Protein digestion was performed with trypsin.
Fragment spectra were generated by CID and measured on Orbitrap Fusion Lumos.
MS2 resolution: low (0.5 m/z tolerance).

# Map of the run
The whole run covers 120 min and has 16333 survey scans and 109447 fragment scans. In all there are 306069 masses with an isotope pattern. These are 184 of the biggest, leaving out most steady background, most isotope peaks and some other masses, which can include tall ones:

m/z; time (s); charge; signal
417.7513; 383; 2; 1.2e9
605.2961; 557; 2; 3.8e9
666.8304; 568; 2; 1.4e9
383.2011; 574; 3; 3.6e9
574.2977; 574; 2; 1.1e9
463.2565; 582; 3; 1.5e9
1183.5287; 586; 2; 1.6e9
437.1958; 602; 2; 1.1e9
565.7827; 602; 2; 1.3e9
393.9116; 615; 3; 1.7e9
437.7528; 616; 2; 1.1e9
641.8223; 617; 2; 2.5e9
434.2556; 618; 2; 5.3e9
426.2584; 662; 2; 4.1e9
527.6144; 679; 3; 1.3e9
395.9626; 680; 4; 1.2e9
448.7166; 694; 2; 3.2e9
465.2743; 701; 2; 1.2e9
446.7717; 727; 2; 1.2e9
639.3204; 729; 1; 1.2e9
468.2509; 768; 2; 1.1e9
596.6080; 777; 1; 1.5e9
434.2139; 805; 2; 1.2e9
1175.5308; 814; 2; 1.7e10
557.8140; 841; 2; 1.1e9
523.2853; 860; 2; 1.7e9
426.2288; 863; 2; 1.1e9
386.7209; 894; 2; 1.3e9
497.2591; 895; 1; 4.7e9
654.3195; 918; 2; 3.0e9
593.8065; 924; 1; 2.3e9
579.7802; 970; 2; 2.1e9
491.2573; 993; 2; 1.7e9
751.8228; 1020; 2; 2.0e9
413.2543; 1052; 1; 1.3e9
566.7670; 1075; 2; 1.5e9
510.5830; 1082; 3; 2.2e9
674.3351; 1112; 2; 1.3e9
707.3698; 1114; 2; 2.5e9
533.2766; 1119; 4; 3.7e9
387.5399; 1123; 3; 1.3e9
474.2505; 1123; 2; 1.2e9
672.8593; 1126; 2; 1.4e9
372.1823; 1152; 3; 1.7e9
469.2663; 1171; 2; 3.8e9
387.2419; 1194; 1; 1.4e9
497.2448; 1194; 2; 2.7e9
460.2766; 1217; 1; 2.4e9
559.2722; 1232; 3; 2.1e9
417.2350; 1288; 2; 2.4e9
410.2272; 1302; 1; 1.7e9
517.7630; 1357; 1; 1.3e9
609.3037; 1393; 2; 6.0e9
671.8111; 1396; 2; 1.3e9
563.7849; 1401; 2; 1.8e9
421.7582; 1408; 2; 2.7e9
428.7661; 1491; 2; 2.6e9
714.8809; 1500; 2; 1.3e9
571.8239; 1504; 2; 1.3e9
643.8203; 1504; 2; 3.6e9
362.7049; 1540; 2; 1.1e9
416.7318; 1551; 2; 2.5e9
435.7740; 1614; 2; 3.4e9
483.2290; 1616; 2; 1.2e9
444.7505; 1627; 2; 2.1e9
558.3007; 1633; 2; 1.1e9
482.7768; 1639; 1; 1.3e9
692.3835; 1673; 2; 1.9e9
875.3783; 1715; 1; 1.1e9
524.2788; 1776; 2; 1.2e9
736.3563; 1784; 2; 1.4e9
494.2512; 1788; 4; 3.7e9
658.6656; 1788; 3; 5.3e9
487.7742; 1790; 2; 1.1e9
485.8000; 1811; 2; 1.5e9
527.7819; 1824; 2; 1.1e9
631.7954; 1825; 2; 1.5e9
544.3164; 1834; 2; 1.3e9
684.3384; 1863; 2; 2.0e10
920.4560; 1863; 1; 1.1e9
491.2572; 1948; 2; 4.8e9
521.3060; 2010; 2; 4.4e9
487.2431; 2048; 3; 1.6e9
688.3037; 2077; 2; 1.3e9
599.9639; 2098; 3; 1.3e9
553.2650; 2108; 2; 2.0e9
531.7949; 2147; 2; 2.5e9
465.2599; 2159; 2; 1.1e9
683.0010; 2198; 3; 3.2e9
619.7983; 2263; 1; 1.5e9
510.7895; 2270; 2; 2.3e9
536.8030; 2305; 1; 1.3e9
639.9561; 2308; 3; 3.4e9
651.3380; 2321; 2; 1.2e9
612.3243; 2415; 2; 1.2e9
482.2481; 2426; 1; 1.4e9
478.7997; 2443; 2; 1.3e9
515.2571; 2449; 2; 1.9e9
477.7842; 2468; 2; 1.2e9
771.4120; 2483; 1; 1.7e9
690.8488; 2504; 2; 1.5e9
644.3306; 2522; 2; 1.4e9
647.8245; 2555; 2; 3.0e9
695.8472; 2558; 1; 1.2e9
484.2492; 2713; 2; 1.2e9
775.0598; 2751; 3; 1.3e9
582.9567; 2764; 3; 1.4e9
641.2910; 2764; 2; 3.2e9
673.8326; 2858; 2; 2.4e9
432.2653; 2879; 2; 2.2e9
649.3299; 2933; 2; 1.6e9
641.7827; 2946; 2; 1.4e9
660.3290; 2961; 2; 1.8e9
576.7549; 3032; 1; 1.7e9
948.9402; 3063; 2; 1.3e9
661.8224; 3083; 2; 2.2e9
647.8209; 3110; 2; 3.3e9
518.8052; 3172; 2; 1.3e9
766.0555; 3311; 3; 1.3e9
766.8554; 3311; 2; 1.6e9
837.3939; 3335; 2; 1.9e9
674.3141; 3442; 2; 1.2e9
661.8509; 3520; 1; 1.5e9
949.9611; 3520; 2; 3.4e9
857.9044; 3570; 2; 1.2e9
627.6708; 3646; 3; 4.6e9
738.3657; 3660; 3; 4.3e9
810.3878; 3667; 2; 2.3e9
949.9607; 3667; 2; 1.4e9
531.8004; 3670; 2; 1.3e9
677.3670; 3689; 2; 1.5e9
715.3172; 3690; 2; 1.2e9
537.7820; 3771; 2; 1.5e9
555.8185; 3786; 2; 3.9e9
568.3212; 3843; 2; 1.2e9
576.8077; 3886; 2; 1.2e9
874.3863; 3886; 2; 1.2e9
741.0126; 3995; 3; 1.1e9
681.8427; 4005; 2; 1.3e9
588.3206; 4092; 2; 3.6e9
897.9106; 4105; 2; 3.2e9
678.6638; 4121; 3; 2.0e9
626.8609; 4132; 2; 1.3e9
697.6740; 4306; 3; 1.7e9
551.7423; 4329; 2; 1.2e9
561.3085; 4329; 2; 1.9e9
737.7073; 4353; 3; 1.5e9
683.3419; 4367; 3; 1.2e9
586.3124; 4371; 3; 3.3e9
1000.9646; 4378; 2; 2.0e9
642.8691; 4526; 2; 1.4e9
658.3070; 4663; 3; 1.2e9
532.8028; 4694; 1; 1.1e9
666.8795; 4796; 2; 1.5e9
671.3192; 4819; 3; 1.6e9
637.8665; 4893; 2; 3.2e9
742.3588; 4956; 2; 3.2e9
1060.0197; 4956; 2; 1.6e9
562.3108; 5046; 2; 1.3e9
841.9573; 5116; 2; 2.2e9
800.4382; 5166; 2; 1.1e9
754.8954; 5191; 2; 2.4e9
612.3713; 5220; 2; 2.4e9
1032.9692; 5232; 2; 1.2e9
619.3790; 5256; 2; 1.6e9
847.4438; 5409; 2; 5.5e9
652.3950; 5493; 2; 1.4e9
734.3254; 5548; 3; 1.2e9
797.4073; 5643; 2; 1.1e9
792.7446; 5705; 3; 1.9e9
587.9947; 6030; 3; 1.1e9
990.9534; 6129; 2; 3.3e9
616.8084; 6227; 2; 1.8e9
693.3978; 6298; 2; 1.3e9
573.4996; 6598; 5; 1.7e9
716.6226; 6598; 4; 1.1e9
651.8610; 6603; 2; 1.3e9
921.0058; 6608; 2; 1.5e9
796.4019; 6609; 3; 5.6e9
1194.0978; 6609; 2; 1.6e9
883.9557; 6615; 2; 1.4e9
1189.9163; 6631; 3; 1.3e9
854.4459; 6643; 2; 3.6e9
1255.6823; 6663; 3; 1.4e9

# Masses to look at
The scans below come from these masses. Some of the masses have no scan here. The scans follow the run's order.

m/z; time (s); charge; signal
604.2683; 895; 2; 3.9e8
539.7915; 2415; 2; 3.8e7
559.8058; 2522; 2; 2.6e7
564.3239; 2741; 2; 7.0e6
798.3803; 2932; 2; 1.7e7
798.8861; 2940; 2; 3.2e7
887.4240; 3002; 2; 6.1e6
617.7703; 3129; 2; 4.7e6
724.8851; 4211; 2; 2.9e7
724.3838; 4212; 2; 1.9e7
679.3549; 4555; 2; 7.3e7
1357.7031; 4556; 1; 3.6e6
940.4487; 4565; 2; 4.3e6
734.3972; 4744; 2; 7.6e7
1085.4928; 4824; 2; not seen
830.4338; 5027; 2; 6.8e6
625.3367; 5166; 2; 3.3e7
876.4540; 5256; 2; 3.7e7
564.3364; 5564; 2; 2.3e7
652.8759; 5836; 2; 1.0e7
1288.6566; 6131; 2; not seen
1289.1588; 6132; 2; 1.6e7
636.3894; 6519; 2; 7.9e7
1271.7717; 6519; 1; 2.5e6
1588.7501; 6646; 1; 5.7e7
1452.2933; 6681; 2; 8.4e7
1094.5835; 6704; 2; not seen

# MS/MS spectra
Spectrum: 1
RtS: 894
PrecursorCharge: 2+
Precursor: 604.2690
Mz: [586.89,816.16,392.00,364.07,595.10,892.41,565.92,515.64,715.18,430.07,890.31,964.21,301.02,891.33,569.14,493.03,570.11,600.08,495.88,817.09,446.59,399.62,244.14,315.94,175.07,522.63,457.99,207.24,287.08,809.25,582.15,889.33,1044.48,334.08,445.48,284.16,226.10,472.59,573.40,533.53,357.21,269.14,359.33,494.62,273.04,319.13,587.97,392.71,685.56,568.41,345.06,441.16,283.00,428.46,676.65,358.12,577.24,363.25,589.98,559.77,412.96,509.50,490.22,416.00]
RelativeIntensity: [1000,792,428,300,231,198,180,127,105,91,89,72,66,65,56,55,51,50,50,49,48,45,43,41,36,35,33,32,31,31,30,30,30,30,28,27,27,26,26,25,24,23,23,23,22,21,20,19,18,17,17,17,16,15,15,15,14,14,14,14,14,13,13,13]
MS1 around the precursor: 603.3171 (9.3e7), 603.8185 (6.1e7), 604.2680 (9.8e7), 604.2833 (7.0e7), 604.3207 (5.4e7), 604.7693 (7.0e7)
Sequence: YC(+125.05)TDPSTAPK, probable, 95%
Peak labels:
* 226.10 = y2-18
* 244.14 = y2
* 364.07 = a2
* 392.00 = b2
* 493.03 = b3
* 522.63 = y9(2+)
* 582.15 = y6-18
* 595.10 = prec-18(2+)
* 715.18 = y7
* 816.16 = y8
* 817.09 = y8+i
* 964.21 = b8

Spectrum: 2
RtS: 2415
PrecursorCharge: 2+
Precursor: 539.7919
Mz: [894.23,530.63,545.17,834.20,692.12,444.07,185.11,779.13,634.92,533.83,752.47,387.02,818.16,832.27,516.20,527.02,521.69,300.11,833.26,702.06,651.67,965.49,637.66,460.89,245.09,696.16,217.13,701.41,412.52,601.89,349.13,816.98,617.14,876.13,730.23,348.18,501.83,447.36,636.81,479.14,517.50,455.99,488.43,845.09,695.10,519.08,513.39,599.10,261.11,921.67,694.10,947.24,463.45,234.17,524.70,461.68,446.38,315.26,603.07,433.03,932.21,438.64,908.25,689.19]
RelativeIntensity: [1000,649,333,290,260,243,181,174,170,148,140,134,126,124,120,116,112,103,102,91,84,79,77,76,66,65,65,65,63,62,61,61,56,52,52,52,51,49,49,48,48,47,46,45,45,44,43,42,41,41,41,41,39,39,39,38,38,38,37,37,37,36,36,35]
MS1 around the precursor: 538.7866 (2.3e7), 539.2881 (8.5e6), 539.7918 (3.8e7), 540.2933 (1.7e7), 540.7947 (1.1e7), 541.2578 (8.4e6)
Sequence: LADSFTPLSK, secure, 99%
Peak labels:
* 185.11 = b2
* 300.11 = b3
* 387.02 = b4
* 444.07 = y4
* 516.20 = b5-18
* 527.02 = y5-18
* 530.63 = prec-18(2+)
* 533.83 = b5
* 545.17 = y5
* 617.14 = b6-18
* 634.92 = b6
* 692.12 = y6
* 779.13 = y7
* 894.23 = y8
* 932.21 = b9
* 947.24 = y9-18

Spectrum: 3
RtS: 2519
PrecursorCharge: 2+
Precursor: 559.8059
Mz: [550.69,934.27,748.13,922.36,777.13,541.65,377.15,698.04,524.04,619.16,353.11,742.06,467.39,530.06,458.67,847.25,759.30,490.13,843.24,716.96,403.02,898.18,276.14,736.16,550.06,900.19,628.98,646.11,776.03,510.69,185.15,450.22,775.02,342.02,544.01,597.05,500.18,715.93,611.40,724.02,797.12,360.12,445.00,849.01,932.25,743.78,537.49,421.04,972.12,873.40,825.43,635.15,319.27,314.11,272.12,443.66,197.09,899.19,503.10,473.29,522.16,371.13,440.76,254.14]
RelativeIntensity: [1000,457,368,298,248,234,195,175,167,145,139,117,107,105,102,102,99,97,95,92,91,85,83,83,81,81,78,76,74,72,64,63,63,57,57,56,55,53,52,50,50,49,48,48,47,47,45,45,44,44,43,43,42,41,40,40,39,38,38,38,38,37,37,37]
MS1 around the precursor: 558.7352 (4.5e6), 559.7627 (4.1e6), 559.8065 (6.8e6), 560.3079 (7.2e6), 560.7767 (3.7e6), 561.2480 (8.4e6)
Sequence: ALSVEELTTR, secure, 99%
Peak labels:
* 272.12 = b3
* 276.14 = y2
* 353.11 = b4-18
* 371.13 = b4
* 377.15 = y3
* 458.67 = y8-18(2+)
* 490.13 = y4
* 500.18 = b5
* 524.04 = y9(2+)
* 550.69 = prec-18(2+)
* 619.16 = y5
* 748.13 = y6
* 843.24 = b8
* 847.25 = y7
* 934.27 = y8

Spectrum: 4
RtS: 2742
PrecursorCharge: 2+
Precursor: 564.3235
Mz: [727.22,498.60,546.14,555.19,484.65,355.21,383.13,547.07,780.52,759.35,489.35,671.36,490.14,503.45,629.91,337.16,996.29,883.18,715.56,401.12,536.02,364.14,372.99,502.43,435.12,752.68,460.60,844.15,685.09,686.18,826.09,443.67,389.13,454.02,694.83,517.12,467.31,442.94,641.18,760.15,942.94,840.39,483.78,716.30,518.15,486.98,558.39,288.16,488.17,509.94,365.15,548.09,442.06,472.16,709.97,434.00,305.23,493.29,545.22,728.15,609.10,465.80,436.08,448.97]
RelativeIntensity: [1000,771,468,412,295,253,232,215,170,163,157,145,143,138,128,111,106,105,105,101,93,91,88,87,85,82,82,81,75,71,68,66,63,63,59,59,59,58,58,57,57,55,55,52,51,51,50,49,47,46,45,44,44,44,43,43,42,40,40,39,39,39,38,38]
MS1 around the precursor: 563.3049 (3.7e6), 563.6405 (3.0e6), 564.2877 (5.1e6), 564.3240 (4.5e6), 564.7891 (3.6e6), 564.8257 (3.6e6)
Sequence: EGTIPLQTLR, probable, 95%
Peak labels:
* 364.14 = y6(2+)
* 372.99 = a4
* 383.13 = b4-18
* 389.13 = y3
* 401.12 = b4
* 517.12 = y4
* 555.19 = prec-18(2+)
* 727.22 = y6
* 728.15 = y6+i

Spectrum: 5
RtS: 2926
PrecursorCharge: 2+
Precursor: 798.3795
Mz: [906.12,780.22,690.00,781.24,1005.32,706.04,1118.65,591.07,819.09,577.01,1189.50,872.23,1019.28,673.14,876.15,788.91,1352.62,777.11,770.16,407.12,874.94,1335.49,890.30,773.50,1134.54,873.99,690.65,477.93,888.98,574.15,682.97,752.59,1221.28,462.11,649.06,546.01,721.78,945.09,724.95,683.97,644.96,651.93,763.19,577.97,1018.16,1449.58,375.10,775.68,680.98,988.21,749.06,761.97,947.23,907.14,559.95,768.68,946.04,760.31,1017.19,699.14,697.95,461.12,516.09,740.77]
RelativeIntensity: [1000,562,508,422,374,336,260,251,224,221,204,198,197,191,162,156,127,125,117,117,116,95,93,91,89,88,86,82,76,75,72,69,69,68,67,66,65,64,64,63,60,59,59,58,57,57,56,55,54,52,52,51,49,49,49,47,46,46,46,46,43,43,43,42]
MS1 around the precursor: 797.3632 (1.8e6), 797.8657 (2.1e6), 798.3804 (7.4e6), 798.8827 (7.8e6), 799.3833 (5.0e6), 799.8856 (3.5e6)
Sequence: NEYALVSLEDSNNK, secure, 99%
Peak labels:
* 375.10 = y3
* 407.12 = b3
* 461.12 = b4-17
* 462.11 = y4
* 477.93 = b4
* 574.15 = b5-17
* 577.01 = y5
* 577.97 = y5+i
* 591.07 = b5
* 673.14 = b6-17
* 690.00 = b6
* 706.04 = y6
* 760.31 = b7-17
* 777.11 = b7
* 819.09 = y7
* 872.23 = b8-18
* 890.30 = b8
* 906.12 = y8
* 907.14 = y8+i
* 988.21 = y9-17
* 1005.32 = y9
* 1019.28 = b9
* 1118.65 = y10
* 1134.54 = b10
* 1189.50 = y11
* 1221.28 = b11
* 1335.49 = b12
* 1352.62 = y12
* 1449.58 = b13

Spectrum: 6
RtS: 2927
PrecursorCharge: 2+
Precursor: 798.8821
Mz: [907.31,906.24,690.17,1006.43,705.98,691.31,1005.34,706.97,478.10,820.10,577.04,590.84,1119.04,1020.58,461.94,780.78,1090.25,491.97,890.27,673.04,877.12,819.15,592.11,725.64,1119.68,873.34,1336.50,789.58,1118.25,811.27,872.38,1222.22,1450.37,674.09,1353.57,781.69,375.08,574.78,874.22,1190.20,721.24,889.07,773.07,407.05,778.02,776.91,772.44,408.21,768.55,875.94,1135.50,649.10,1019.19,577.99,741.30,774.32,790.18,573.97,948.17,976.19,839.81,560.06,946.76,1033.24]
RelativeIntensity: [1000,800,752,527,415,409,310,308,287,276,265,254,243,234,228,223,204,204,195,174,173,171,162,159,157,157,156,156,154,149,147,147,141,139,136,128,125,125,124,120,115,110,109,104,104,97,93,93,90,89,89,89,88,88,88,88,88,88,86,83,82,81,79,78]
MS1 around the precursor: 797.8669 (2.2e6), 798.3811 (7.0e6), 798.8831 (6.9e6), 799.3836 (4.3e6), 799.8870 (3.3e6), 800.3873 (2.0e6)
Sequence: NEYALVSLEDSNNK at M+1, secure, 98%
Peak labels:
* 375.08 = y3
* 407.05 = b3
* 461.94 = y4
* 478.10 = b4
* 560.06 = y5-17 or y10(2+)
* 573.97 = b5-17
* 577.04 = y5
* 577.99 = y5+i
* 673.04 = b6-17
* 690.17 = b6
* 691.31 = b6+i
* 705.98 = y6
* 741.30 = y13(2+)
* 819.15 = y7
* 872.38 = b8-18
* 873.34 = b8-17
* 890.27 = b8
* 906.24 = y8
* 1005.34 = y9
* 1019.19 = b9
* 1118.25 = y10

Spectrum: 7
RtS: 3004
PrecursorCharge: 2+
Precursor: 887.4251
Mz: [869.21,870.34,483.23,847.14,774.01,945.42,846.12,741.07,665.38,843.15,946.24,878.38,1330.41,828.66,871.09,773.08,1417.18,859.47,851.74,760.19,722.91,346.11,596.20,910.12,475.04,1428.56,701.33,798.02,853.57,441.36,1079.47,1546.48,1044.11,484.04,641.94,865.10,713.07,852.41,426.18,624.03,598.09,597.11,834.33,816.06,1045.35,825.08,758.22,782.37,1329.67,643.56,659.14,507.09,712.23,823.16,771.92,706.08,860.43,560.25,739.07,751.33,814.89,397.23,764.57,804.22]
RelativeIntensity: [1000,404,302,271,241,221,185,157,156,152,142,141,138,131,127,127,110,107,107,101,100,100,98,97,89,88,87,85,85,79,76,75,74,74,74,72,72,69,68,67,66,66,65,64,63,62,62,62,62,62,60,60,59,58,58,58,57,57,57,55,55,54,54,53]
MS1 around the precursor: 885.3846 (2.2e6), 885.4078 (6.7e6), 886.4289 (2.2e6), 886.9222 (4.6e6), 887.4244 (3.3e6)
Sequence: VQTDGC(+125.05)VVSYIHGGGR at M+1, secure, 99%
Peak labels:
* 346.11 = y4
* 426.18 = b4-18
* 483.23 = y5
* 596.20 = y6
* 665.38 = y12(2+)
* 701.33 = a6
* 712.23 = b6-17
* 722.91 = y13(2+)
* 846.12 = y8
* 945.42 = y9
* 946.24 = y9+i
* 1329.67 = y12

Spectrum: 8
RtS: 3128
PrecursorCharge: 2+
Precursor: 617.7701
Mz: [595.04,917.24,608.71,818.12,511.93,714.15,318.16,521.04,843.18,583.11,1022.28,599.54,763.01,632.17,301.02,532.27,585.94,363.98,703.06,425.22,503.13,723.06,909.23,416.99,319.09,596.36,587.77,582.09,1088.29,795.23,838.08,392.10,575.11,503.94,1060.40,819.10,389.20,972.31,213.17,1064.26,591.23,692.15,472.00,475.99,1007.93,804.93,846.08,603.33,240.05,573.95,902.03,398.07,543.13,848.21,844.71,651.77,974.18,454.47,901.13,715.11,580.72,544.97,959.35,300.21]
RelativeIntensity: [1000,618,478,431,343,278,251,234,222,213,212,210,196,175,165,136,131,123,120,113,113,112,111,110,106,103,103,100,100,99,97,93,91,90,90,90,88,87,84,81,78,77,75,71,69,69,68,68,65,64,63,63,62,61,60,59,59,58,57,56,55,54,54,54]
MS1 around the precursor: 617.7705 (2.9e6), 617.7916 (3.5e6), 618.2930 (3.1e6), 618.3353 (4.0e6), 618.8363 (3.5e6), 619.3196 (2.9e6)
Sequence: C(+125.05)YEMASHLR, secure, 99%
Peak labels:
* 363.98 = a2
* 511.93 = y4
* 521.04 = b3
* 583.11 = y5
* 608.71 = prec-18(2+)
* 714.15 = y6
* 715.11 = y6+i
* 723.06 = b5
* 843.18 = y7

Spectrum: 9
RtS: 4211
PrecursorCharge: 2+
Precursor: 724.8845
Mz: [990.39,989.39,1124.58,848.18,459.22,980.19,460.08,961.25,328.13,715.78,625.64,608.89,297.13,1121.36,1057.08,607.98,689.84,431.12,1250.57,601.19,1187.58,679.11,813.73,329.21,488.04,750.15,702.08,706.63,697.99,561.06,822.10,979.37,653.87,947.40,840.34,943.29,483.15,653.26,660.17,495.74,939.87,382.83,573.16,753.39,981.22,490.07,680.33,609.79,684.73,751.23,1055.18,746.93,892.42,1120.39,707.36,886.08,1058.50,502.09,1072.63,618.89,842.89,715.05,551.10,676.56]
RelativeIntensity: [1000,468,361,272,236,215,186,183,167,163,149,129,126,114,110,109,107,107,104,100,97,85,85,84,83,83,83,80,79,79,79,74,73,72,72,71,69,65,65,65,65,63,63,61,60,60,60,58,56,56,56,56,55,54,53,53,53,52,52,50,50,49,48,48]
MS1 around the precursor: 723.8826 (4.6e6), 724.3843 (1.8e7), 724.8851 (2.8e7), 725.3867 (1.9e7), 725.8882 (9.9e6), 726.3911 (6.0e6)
Sequence: VVEMPAAAAGSGIFK at M+1, secure, 99%
Peak labels:
* 328.13 = b3
* 431.12 = a4
* 459.22 = b4
* 551.10 = y5
* 607.98 = y6
* 625.64 = y13(2+)
* 679.11 = y7
* 750.15 = y8
* 840.34 = b9
* 892.42 = y10
* 989.39 = y11
* 1120.39 = y12

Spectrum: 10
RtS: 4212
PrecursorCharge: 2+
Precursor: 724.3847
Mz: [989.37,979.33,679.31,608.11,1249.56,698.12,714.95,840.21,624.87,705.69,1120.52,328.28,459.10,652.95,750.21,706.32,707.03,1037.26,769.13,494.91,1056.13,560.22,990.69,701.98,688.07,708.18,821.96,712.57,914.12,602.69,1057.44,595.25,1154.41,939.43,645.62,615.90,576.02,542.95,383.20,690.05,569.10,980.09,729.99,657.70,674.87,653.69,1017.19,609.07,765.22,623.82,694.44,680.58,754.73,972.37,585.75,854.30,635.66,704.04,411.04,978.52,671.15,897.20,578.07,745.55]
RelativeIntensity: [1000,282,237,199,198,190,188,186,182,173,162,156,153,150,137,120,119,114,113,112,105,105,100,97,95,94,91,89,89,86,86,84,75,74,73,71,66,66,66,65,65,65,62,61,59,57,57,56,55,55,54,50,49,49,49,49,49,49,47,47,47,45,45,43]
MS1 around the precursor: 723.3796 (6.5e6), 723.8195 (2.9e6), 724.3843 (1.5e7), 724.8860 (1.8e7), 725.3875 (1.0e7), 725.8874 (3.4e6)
Sequence: VVEMPAAAAGSGIFK, secure, 99%
Peak labels:
* 411.04 = y9(2+)
* 459.10 = b4
* 608.11 = y6
* 674.87 = y14(2+)
* 679.31 = y7
* 698.12 = b7
* 750.21 = y8
* 769.13 = b8
* 840.21 = b9
* 897.20 = b10
* 972.37 = y11-17
* 989.37 = y11
* 1120.52 = y12
* 1154.41 = b13
* 1249.56 = y13

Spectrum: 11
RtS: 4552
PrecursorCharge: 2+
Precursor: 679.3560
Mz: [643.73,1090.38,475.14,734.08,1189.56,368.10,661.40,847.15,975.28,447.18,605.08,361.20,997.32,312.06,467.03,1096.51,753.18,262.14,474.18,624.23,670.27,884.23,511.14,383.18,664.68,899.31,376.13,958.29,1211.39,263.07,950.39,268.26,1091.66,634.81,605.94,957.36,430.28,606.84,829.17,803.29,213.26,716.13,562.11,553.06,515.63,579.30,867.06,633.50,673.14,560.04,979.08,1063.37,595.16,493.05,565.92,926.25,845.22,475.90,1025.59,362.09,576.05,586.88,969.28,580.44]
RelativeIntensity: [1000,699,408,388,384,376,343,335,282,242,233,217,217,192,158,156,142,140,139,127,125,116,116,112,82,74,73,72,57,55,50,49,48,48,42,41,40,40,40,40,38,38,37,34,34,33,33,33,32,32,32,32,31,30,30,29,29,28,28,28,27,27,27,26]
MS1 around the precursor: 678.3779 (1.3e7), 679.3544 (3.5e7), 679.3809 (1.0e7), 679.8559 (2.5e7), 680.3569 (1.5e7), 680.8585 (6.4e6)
Sequence: APVDQLEMIVDK, secure, 99%
Peak labels:
* 262.14 = y2
* 361.20 = y3
* 362.09 = y3+i
* 368.10 = y6(2+)
* 383.18 = b4
* 474.18 = y4
* 493.05 = b5-18
* 511.14 = b5
* 595.16 = y10(2+)
* 605.08 = y5
* 605.94 = y5+i
* 624.23 = b6
* 643.73 = y11(2+)
* 670.27 = prec-18(2+)
* 716.13 = y6-18
* 734.08 = y6
* 753.18 = b7
* 847.15 = y7
* 884.23 = b8
* 957.36 = y8-18
* 958.29 = y8-17
* 975.28 = y8
* 997.32 = b9
* 1090.38 = y9
* 1096.51 = b10
* 1189.56 = y10
* 1211.39 = b11

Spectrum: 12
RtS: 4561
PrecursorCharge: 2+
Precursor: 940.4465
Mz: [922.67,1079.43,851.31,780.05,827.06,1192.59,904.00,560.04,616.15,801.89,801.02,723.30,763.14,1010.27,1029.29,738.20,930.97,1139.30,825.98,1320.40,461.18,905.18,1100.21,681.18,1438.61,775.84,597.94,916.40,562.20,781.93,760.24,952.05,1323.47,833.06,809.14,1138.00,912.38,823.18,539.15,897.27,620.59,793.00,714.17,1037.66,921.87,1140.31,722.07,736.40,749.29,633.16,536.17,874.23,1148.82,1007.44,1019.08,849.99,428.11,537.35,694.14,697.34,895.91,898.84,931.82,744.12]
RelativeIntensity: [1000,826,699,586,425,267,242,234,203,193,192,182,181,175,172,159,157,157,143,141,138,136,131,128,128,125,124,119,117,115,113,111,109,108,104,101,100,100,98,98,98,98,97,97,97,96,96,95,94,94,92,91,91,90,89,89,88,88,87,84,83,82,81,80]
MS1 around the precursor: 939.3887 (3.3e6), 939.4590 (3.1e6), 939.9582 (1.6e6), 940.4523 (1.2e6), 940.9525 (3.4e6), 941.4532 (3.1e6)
Sequence: IIQSDMLC(+125.05)AGYVEGQK, secure, 99%
Peak labels:
* 461.18 = y4
* 539.15 = b5-18
* 560.04 = y5
* 723.30 = y6
* 780.05 = y7
* 827.06 = y14(2+)
* 851.31 = y8
* 1029.29 = b8
* 1079.43 = y9
* 1100.21 = b9
* 1192.59 = y10
* 1320.40 = b11
* 1323.47 = y11
* 1438.61 = y12

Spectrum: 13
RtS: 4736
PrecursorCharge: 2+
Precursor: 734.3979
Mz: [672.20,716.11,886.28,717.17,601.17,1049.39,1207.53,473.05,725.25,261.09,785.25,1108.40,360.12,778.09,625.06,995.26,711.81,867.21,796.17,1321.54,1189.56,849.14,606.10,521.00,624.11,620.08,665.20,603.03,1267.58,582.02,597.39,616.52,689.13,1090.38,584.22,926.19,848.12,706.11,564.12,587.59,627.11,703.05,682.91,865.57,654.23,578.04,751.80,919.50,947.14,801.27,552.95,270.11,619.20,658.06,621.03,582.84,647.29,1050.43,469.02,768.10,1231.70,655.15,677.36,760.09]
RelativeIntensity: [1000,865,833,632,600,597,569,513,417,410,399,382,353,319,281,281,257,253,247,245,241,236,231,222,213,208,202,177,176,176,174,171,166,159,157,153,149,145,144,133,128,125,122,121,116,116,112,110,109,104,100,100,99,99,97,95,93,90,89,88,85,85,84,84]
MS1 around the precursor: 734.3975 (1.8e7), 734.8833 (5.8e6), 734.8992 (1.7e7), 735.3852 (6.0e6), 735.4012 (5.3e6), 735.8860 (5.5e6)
Sequence: ISSMYTLAQIVNK, secure, 99%
Peak labels:
* 261.09 = y2
* 360.12 = y3
* 473.05 = y4
* 564.12 = b5-18
* 582.02 = b5
* 601.17 = y5
* 665.20 = b6-18
* 672.20 = y6
* 725.25 = prec-18(2+)
* 785.25 = y7
* 796.17 = b7
* 849.14 = b8-18
* 867.21 = b8
* 886.28 = y8
* 995.26 = b9
* 1049.39 = y9
* 1050.43 = y9+i
* 1090.38 = b10-18
* 1108.40 = b10
* 1207.53 = b11
* 1267.58 = y11
* 1321.54 = b12

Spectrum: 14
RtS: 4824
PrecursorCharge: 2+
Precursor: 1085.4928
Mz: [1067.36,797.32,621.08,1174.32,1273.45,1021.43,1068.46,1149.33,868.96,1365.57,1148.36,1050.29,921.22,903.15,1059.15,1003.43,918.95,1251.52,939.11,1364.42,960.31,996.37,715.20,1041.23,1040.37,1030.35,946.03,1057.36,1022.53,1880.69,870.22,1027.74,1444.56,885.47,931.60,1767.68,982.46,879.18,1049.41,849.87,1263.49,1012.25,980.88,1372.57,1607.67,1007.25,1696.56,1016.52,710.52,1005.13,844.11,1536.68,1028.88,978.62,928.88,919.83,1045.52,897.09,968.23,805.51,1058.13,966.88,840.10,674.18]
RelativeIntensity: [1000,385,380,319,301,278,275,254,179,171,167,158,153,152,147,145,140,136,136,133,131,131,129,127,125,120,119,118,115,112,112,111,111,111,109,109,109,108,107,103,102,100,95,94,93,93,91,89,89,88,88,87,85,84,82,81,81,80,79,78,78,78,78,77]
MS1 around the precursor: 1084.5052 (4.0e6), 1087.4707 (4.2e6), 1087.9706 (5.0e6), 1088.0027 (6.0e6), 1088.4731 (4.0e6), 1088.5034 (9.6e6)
Sequence: YYGGC(+125.05)EVVDQSEQIAIDR, secure, 99%
Peak labels:
* 715.20 = y6
* 844.11 = y7
* 879.18 = b7-18
* 897.09 = b7
* 968.23 = a8
* 996.37 = b8
* 1059.15 = y9
* 1174.32 = y10
* 1273.45 = y11
* 1372.57 = y12
* 1696.56 = b14
* 1767.68 = b15
* 1880.69 = b16

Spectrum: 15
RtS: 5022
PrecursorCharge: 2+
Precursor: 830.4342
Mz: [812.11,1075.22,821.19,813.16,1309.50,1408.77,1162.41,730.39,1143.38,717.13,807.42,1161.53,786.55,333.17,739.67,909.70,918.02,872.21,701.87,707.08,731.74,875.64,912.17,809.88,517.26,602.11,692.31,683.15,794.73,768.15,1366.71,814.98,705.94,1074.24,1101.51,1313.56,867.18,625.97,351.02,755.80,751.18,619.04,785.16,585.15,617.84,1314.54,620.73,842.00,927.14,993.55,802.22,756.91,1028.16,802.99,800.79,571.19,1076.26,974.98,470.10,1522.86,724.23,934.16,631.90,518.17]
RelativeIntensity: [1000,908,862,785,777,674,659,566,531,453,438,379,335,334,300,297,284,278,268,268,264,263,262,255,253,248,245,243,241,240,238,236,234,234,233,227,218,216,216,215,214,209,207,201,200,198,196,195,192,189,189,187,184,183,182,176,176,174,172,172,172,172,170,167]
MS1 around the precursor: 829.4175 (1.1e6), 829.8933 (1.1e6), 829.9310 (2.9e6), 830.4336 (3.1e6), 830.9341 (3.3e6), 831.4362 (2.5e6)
Sequence: HNVFSPTMIDGIISK at M+1, uncertain, 50%; or other, uncertain, 50%
Peak labels:
* 333.17 = b3-18
* 351.02 = b3
* 517.26 = y5
* 585.15 = b5
* 821.19 = prec-18(2+)
* 1161.53 = y11

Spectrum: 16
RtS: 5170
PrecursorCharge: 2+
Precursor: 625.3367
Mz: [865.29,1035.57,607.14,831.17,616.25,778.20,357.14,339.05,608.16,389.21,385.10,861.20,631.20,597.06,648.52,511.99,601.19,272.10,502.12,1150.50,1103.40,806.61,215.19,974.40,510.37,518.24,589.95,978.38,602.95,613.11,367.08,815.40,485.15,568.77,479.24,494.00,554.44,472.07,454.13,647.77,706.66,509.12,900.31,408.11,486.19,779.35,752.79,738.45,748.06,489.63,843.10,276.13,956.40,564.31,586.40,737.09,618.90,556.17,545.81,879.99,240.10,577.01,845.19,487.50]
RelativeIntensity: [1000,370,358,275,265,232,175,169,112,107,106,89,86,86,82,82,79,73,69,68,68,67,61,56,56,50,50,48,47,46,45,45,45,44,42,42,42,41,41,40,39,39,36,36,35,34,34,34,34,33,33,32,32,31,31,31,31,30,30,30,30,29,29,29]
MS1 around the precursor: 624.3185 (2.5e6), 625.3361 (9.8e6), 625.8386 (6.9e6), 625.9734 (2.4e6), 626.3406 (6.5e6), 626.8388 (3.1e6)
Sequence: VDGLSFEILEK, secure, 99%
Peak labels:
* 215.19 = b2
* 272.10 = b3
* 276.13 = y2
* 357.14 = a4
* 367.08 = b4-18
* 385.10 = b4
* 389.21 = y3
* 454.13 = b5-18
* 472.07 = b5
* 485.15 = y4-17
* 502.12 = y4
* 601.19 = b6-18
* 616.25 = prec-18(2+)
* 631.20 = y5
* 778.20 = y6
* 779.35 = y6+i
* 861.20 = b8
* 865.29 = y7
* 956.40 = b9-18
* 974.40 = b9
* 978.38 = y8
* 1035.57 = y9
* 1103.40 = b10
* 1150.50 = y10

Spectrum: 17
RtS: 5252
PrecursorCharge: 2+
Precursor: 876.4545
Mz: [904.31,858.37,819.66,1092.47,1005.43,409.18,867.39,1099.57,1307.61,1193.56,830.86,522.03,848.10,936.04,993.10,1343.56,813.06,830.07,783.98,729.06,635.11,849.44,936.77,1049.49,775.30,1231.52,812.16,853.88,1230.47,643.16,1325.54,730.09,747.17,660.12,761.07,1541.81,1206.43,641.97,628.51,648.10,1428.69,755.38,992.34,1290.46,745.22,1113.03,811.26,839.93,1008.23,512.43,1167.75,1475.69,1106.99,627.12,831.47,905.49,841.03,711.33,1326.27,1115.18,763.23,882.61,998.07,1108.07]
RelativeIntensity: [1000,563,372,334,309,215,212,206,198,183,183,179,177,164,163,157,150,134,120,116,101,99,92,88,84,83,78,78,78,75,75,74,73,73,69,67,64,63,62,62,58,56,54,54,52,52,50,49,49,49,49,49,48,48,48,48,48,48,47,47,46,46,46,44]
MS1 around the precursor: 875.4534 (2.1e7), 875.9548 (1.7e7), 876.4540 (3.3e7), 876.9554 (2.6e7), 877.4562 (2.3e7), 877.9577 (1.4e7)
Sequence: LAMENTSTPTALIFSR, secure, 99%
Peak labels:
* 409.18 = y3
* 522.03 = y4
* 635.11 = y5
* 643.16 = b6-17
* 660.12 = b6
* 729.06 = b7-18
* 747.17 = b7
* 775.30 = y14-18(2+)
* 819.66 = y15(2+)
* 830.07 = b8-18
* 848.10 = b8
* 867.39 = prec-18(2+)
* 904.31 = y8
* 905.49 = y8+i
* 1005.43 = y9
* 1092.47 = y10
* 1099.57 = b11-18
* 1193.56 = y11
* 1230.47 = b12
* 1290.46 = y12-17
* 1307.61 = y12
* 1325.54 = b13-18
* 1343.56 = b13

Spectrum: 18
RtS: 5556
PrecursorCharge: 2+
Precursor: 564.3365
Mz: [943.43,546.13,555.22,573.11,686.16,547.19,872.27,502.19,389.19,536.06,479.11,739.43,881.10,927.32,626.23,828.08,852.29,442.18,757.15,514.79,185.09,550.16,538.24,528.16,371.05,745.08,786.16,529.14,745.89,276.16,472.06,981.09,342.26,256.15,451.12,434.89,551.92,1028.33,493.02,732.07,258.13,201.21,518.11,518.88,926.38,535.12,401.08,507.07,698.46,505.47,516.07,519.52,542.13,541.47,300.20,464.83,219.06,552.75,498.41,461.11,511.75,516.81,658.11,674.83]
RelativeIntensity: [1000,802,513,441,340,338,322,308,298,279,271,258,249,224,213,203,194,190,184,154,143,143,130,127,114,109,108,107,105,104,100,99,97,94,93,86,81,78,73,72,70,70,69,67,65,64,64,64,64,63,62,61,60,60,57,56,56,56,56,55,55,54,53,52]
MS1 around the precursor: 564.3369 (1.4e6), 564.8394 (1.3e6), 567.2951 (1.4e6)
Sequence: ALADALALIEK, secure, 99%
Peak labels:
* 185.09 = b2
* 256.15 = b3
* 258.13 = y2-18
* 276.16 = y2
* 371.05 = b4
* 389.19 = y3
* 442.18 = b5
* 502.19 = y4
* 573.11 = y5
* 626.23 = b7
* 686.16 = y6
* 739.43 = b8 or y7-18
* 757.15 = y7
* 852.29 = b9
* 872.27 = y8
* 926.38 = y9-17
* 943.43 = y9

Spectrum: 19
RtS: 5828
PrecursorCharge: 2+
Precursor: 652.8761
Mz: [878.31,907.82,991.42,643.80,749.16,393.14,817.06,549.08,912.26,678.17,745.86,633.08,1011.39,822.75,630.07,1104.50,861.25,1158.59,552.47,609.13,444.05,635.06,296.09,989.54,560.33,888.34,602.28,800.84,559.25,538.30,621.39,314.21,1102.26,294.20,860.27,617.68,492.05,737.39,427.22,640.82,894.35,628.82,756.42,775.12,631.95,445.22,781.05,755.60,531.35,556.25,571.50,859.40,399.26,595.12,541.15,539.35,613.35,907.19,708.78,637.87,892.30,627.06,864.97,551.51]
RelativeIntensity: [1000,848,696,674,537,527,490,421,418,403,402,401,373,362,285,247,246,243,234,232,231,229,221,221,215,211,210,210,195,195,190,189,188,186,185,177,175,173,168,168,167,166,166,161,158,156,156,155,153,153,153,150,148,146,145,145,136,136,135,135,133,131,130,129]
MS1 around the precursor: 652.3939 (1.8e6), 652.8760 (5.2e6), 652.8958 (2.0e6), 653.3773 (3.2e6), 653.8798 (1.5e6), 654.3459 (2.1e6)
Sequence: ISILEAEGVVFK, secure, 99%
Peak labels:
* 294.20 = y2
* 296.09 = b3-18
* 314.21 = b3
* 393.14 = y3
* 399.26 = a4
* 427.22 = b4
* 492.05 = y4
* 538.30 = b5-18
* 549.08 = y5
* 556.25 = b5
* 609.13 = b6-18
* 627.06 = b6
* 643.80 = prec-18(2+)
* 678.17 = y6
* 749.16 = y7
* 756.42 = b7
* 860.27 = y8-18
* 861.25 = y8-17
* 878.31 = y8
* 894.35 = b9-18
* 912.26 = b9
* 991.42 = y9
* 1011.39 = b10
* 1104.50 = y10
* 1158.59 = b11

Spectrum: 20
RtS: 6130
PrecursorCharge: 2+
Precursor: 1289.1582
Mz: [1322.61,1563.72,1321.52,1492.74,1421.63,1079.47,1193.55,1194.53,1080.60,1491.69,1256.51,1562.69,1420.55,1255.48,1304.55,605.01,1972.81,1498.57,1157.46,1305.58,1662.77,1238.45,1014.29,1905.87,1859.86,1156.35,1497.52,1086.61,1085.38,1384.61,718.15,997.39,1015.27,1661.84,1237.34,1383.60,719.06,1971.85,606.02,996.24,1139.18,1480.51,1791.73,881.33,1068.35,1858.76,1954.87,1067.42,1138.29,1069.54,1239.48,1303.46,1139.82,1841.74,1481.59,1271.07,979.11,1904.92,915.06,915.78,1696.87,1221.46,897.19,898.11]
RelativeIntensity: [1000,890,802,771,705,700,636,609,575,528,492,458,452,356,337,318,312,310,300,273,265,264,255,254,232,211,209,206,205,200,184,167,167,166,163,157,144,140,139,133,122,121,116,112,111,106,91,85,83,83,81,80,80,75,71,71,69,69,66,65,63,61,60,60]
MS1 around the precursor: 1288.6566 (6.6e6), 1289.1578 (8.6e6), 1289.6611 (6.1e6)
Sequence: AAELSSLNEVAAVQN(+0.98)PTYITLDEK, uncertain, 50%; or AAELSSLNEVAAVQNPTYITLDEK at M+1, outside chance, 25%; or AAELSSLNEVAAVQ(+0.98)NPTYITLDEK, outside chance, 10%
Peak labels, taking the likeliest candidate:
* 881.33 = y7
* 997.39 = b10-17
* 1014.29 = b10
* 1015.27 = b10+i
* 1067.42 = b11-18
* 1068.35 = b11-17
* 1069.54 = b11-17+i
* 1079.47 = y9
* 1080.60 = y9+i
* 1085.38 = b11
* 1156.35 = b12
* 1194.53 = y10
* 1238.45 = b13-17
* 1239.48 = b13-17+i
* 1255.48 = b13
* 1304.55 = y11-18
* 1322.61 = y11
* 1383.60 = b14
* 1421.63 = y12
* 1492.74 = y13
* 1498.57 = b15
* 1563.72 = y14
* 1662.77 = y15
* 1696.87 = b17
* 1791.73 = y16
* 1841.74 = b18-18
* 1859.86 = b18
* 1905.87 = y17
* 1954.87 = b19-18
* 1972.81 = b19

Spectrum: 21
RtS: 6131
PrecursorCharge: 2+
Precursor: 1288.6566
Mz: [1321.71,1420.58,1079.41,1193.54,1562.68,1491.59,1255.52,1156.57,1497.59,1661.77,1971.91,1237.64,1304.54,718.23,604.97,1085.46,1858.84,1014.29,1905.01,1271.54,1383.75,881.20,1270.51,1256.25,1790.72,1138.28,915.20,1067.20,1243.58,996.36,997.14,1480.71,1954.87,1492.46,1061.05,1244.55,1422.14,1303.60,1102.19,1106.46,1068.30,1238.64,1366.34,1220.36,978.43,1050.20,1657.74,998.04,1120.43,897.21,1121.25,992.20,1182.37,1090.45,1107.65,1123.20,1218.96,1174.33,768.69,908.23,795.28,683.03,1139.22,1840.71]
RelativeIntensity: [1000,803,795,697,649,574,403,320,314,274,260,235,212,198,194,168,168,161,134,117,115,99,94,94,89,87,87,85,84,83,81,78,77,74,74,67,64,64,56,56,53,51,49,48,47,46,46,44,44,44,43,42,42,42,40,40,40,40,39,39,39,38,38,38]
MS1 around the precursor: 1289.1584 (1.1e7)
Sequence: AAELSSLNEVAAVQNPTYITLDEK, secure, 99%
Peak labels:
* 604.97 = y5
* 718.23 = y6
* 881.20 = y7
* 897.21 = b9-18
* 915.20 = b9
* 996.36 = b10-18
* 1014.29 = b10
* 1067.20 = b11-18
* 1079.41 = y9
* 1085.46 = b11
* 1138.28 = b12-18
* 1139.22 = b12-18+i
* 1156.57 = b12
* 1193.54 = y10
* 1237.64 = b13-18
* 1255.52 = b13
* 1303.60 = y11-18
* 1304.54 = y11-17
* 1321.71 = y11
* 1383.75 = b14
* 1420.58 = y12
* 1480.71 = b15-17
* 1491.59 = y13
* 1492.46 = y13+i
* 1497.59 = b15
* 1562.68 = y14
* 1661.77 = y15
* 1790.72 = y16
* 1840.71 = b18-18
* 1858.84 = b18
* 1905.01 = y17
* 1954.87 = b19-17
* 1971.91 = b19

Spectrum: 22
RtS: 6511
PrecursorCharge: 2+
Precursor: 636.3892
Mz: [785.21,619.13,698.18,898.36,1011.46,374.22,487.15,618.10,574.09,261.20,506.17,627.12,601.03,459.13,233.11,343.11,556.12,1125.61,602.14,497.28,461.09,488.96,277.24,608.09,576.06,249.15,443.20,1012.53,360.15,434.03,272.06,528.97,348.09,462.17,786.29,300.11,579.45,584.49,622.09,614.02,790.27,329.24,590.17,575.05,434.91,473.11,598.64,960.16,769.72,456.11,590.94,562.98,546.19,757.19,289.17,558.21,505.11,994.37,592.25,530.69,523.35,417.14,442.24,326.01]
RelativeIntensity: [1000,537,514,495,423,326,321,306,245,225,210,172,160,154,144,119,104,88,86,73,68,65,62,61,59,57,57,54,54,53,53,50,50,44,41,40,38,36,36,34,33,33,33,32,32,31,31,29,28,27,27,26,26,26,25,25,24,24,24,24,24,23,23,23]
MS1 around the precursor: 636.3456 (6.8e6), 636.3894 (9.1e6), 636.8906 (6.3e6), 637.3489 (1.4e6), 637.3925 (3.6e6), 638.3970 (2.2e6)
Sequence: FLLLSPNNLLK, secure, 99%
Peak labels:
* 233.11 = a2
* 261.20 = b2
* 374.22 = b3
* 459.13 = a4
* 487.15 = y4 or b4
* 506.17 = y9(2+)
* 556.12 = b5-18
* 574.09 = b5
* 575.05 = b5+i
* 601.03 = y5
* 627.12 = prec-18(2+)
* 698.18 = y6
* 785.21 = y7
* 786.29 = y7+i
* 898.36 = y8
* 1011.46 = y9
* 1125.61 = b10

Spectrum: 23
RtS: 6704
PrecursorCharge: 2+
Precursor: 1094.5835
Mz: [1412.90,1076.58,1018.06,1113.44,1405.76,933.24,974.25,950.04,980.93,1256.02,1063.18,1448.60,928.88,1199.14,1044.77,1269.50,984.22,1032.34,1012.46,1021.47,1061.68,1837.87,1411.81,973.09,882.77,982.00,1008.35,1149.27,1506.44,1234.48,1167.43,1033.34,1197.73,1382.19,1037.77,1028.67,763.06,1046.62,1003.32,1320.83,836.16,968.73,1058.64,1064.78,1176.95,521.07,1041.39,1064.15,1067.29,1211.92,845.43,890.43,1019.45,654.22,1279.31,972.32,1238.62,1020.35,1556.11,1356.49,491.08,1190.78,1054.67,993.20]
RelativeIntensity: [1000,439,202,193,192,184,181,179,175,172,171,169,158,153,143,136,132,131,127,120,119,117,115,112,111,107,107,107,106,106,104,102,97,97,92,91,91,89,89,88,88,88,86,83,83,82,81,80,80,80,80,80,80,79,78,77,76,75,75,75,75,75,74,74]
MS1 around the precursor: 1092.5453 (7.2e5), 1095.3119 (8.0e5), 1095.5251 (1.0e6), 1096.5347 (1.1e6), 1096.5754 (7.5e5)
Sequence: no confident match

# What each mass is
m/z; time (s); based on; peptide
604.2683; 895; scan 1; YC(+125.05)TDPSTAPK
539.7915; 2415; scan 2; LADSFTPLSK
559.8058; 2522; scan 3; ALSVEELTTR
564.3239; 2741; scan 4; EGTIPLQTLR
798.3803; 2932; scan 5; NEYALVSLEDSNNK
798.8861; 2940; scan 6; NEYALVSLEDSNNK at M+1
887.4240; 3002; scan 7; VQTDGC(+125.05)VVSYIHGGGR at M+1
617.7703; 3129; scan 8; C(+125.05)YEMASHLR
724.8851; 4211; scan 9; VVEMPAAAAGSGIFK at M+1
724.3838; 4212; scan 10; VVEMPAAAAGSGIFK
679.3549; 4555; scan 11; APVDQLEMIVDK
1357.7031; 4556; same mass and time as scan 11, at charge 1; APVDQLEMIVDK
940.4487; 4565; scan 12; IIQSDMLC(+125.05)AGYVEGQK
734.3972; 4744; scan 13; ISSMYTLAQIVNK
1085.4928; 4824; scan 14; YYGGC(+125.05)EVVDQSEQIAIDR
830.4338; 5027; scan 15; HNVFSPTMIDGIISK at M+1 (uncertain)
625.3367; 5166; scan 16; VDGLSFEILEK
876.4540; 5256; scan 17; LAMENTSTPTALIFSR
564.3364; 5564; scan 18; ALADALALIEK
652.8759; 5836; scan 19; ISILEAEGVVFK
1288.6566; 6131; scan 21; AAELSSLNEVAAVQNPTYITLDEK
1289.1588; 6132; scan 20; AAELSSLNEVAAVQN(+0.98)PTYITLDEK (uncertain)
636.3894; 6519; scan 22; FLLLSPNNLLK
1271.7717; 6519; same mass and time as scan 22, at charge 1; FLLLSPNNLLK
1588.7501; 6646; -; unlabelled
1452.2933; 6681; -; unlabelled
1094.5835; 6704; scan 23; unlabelled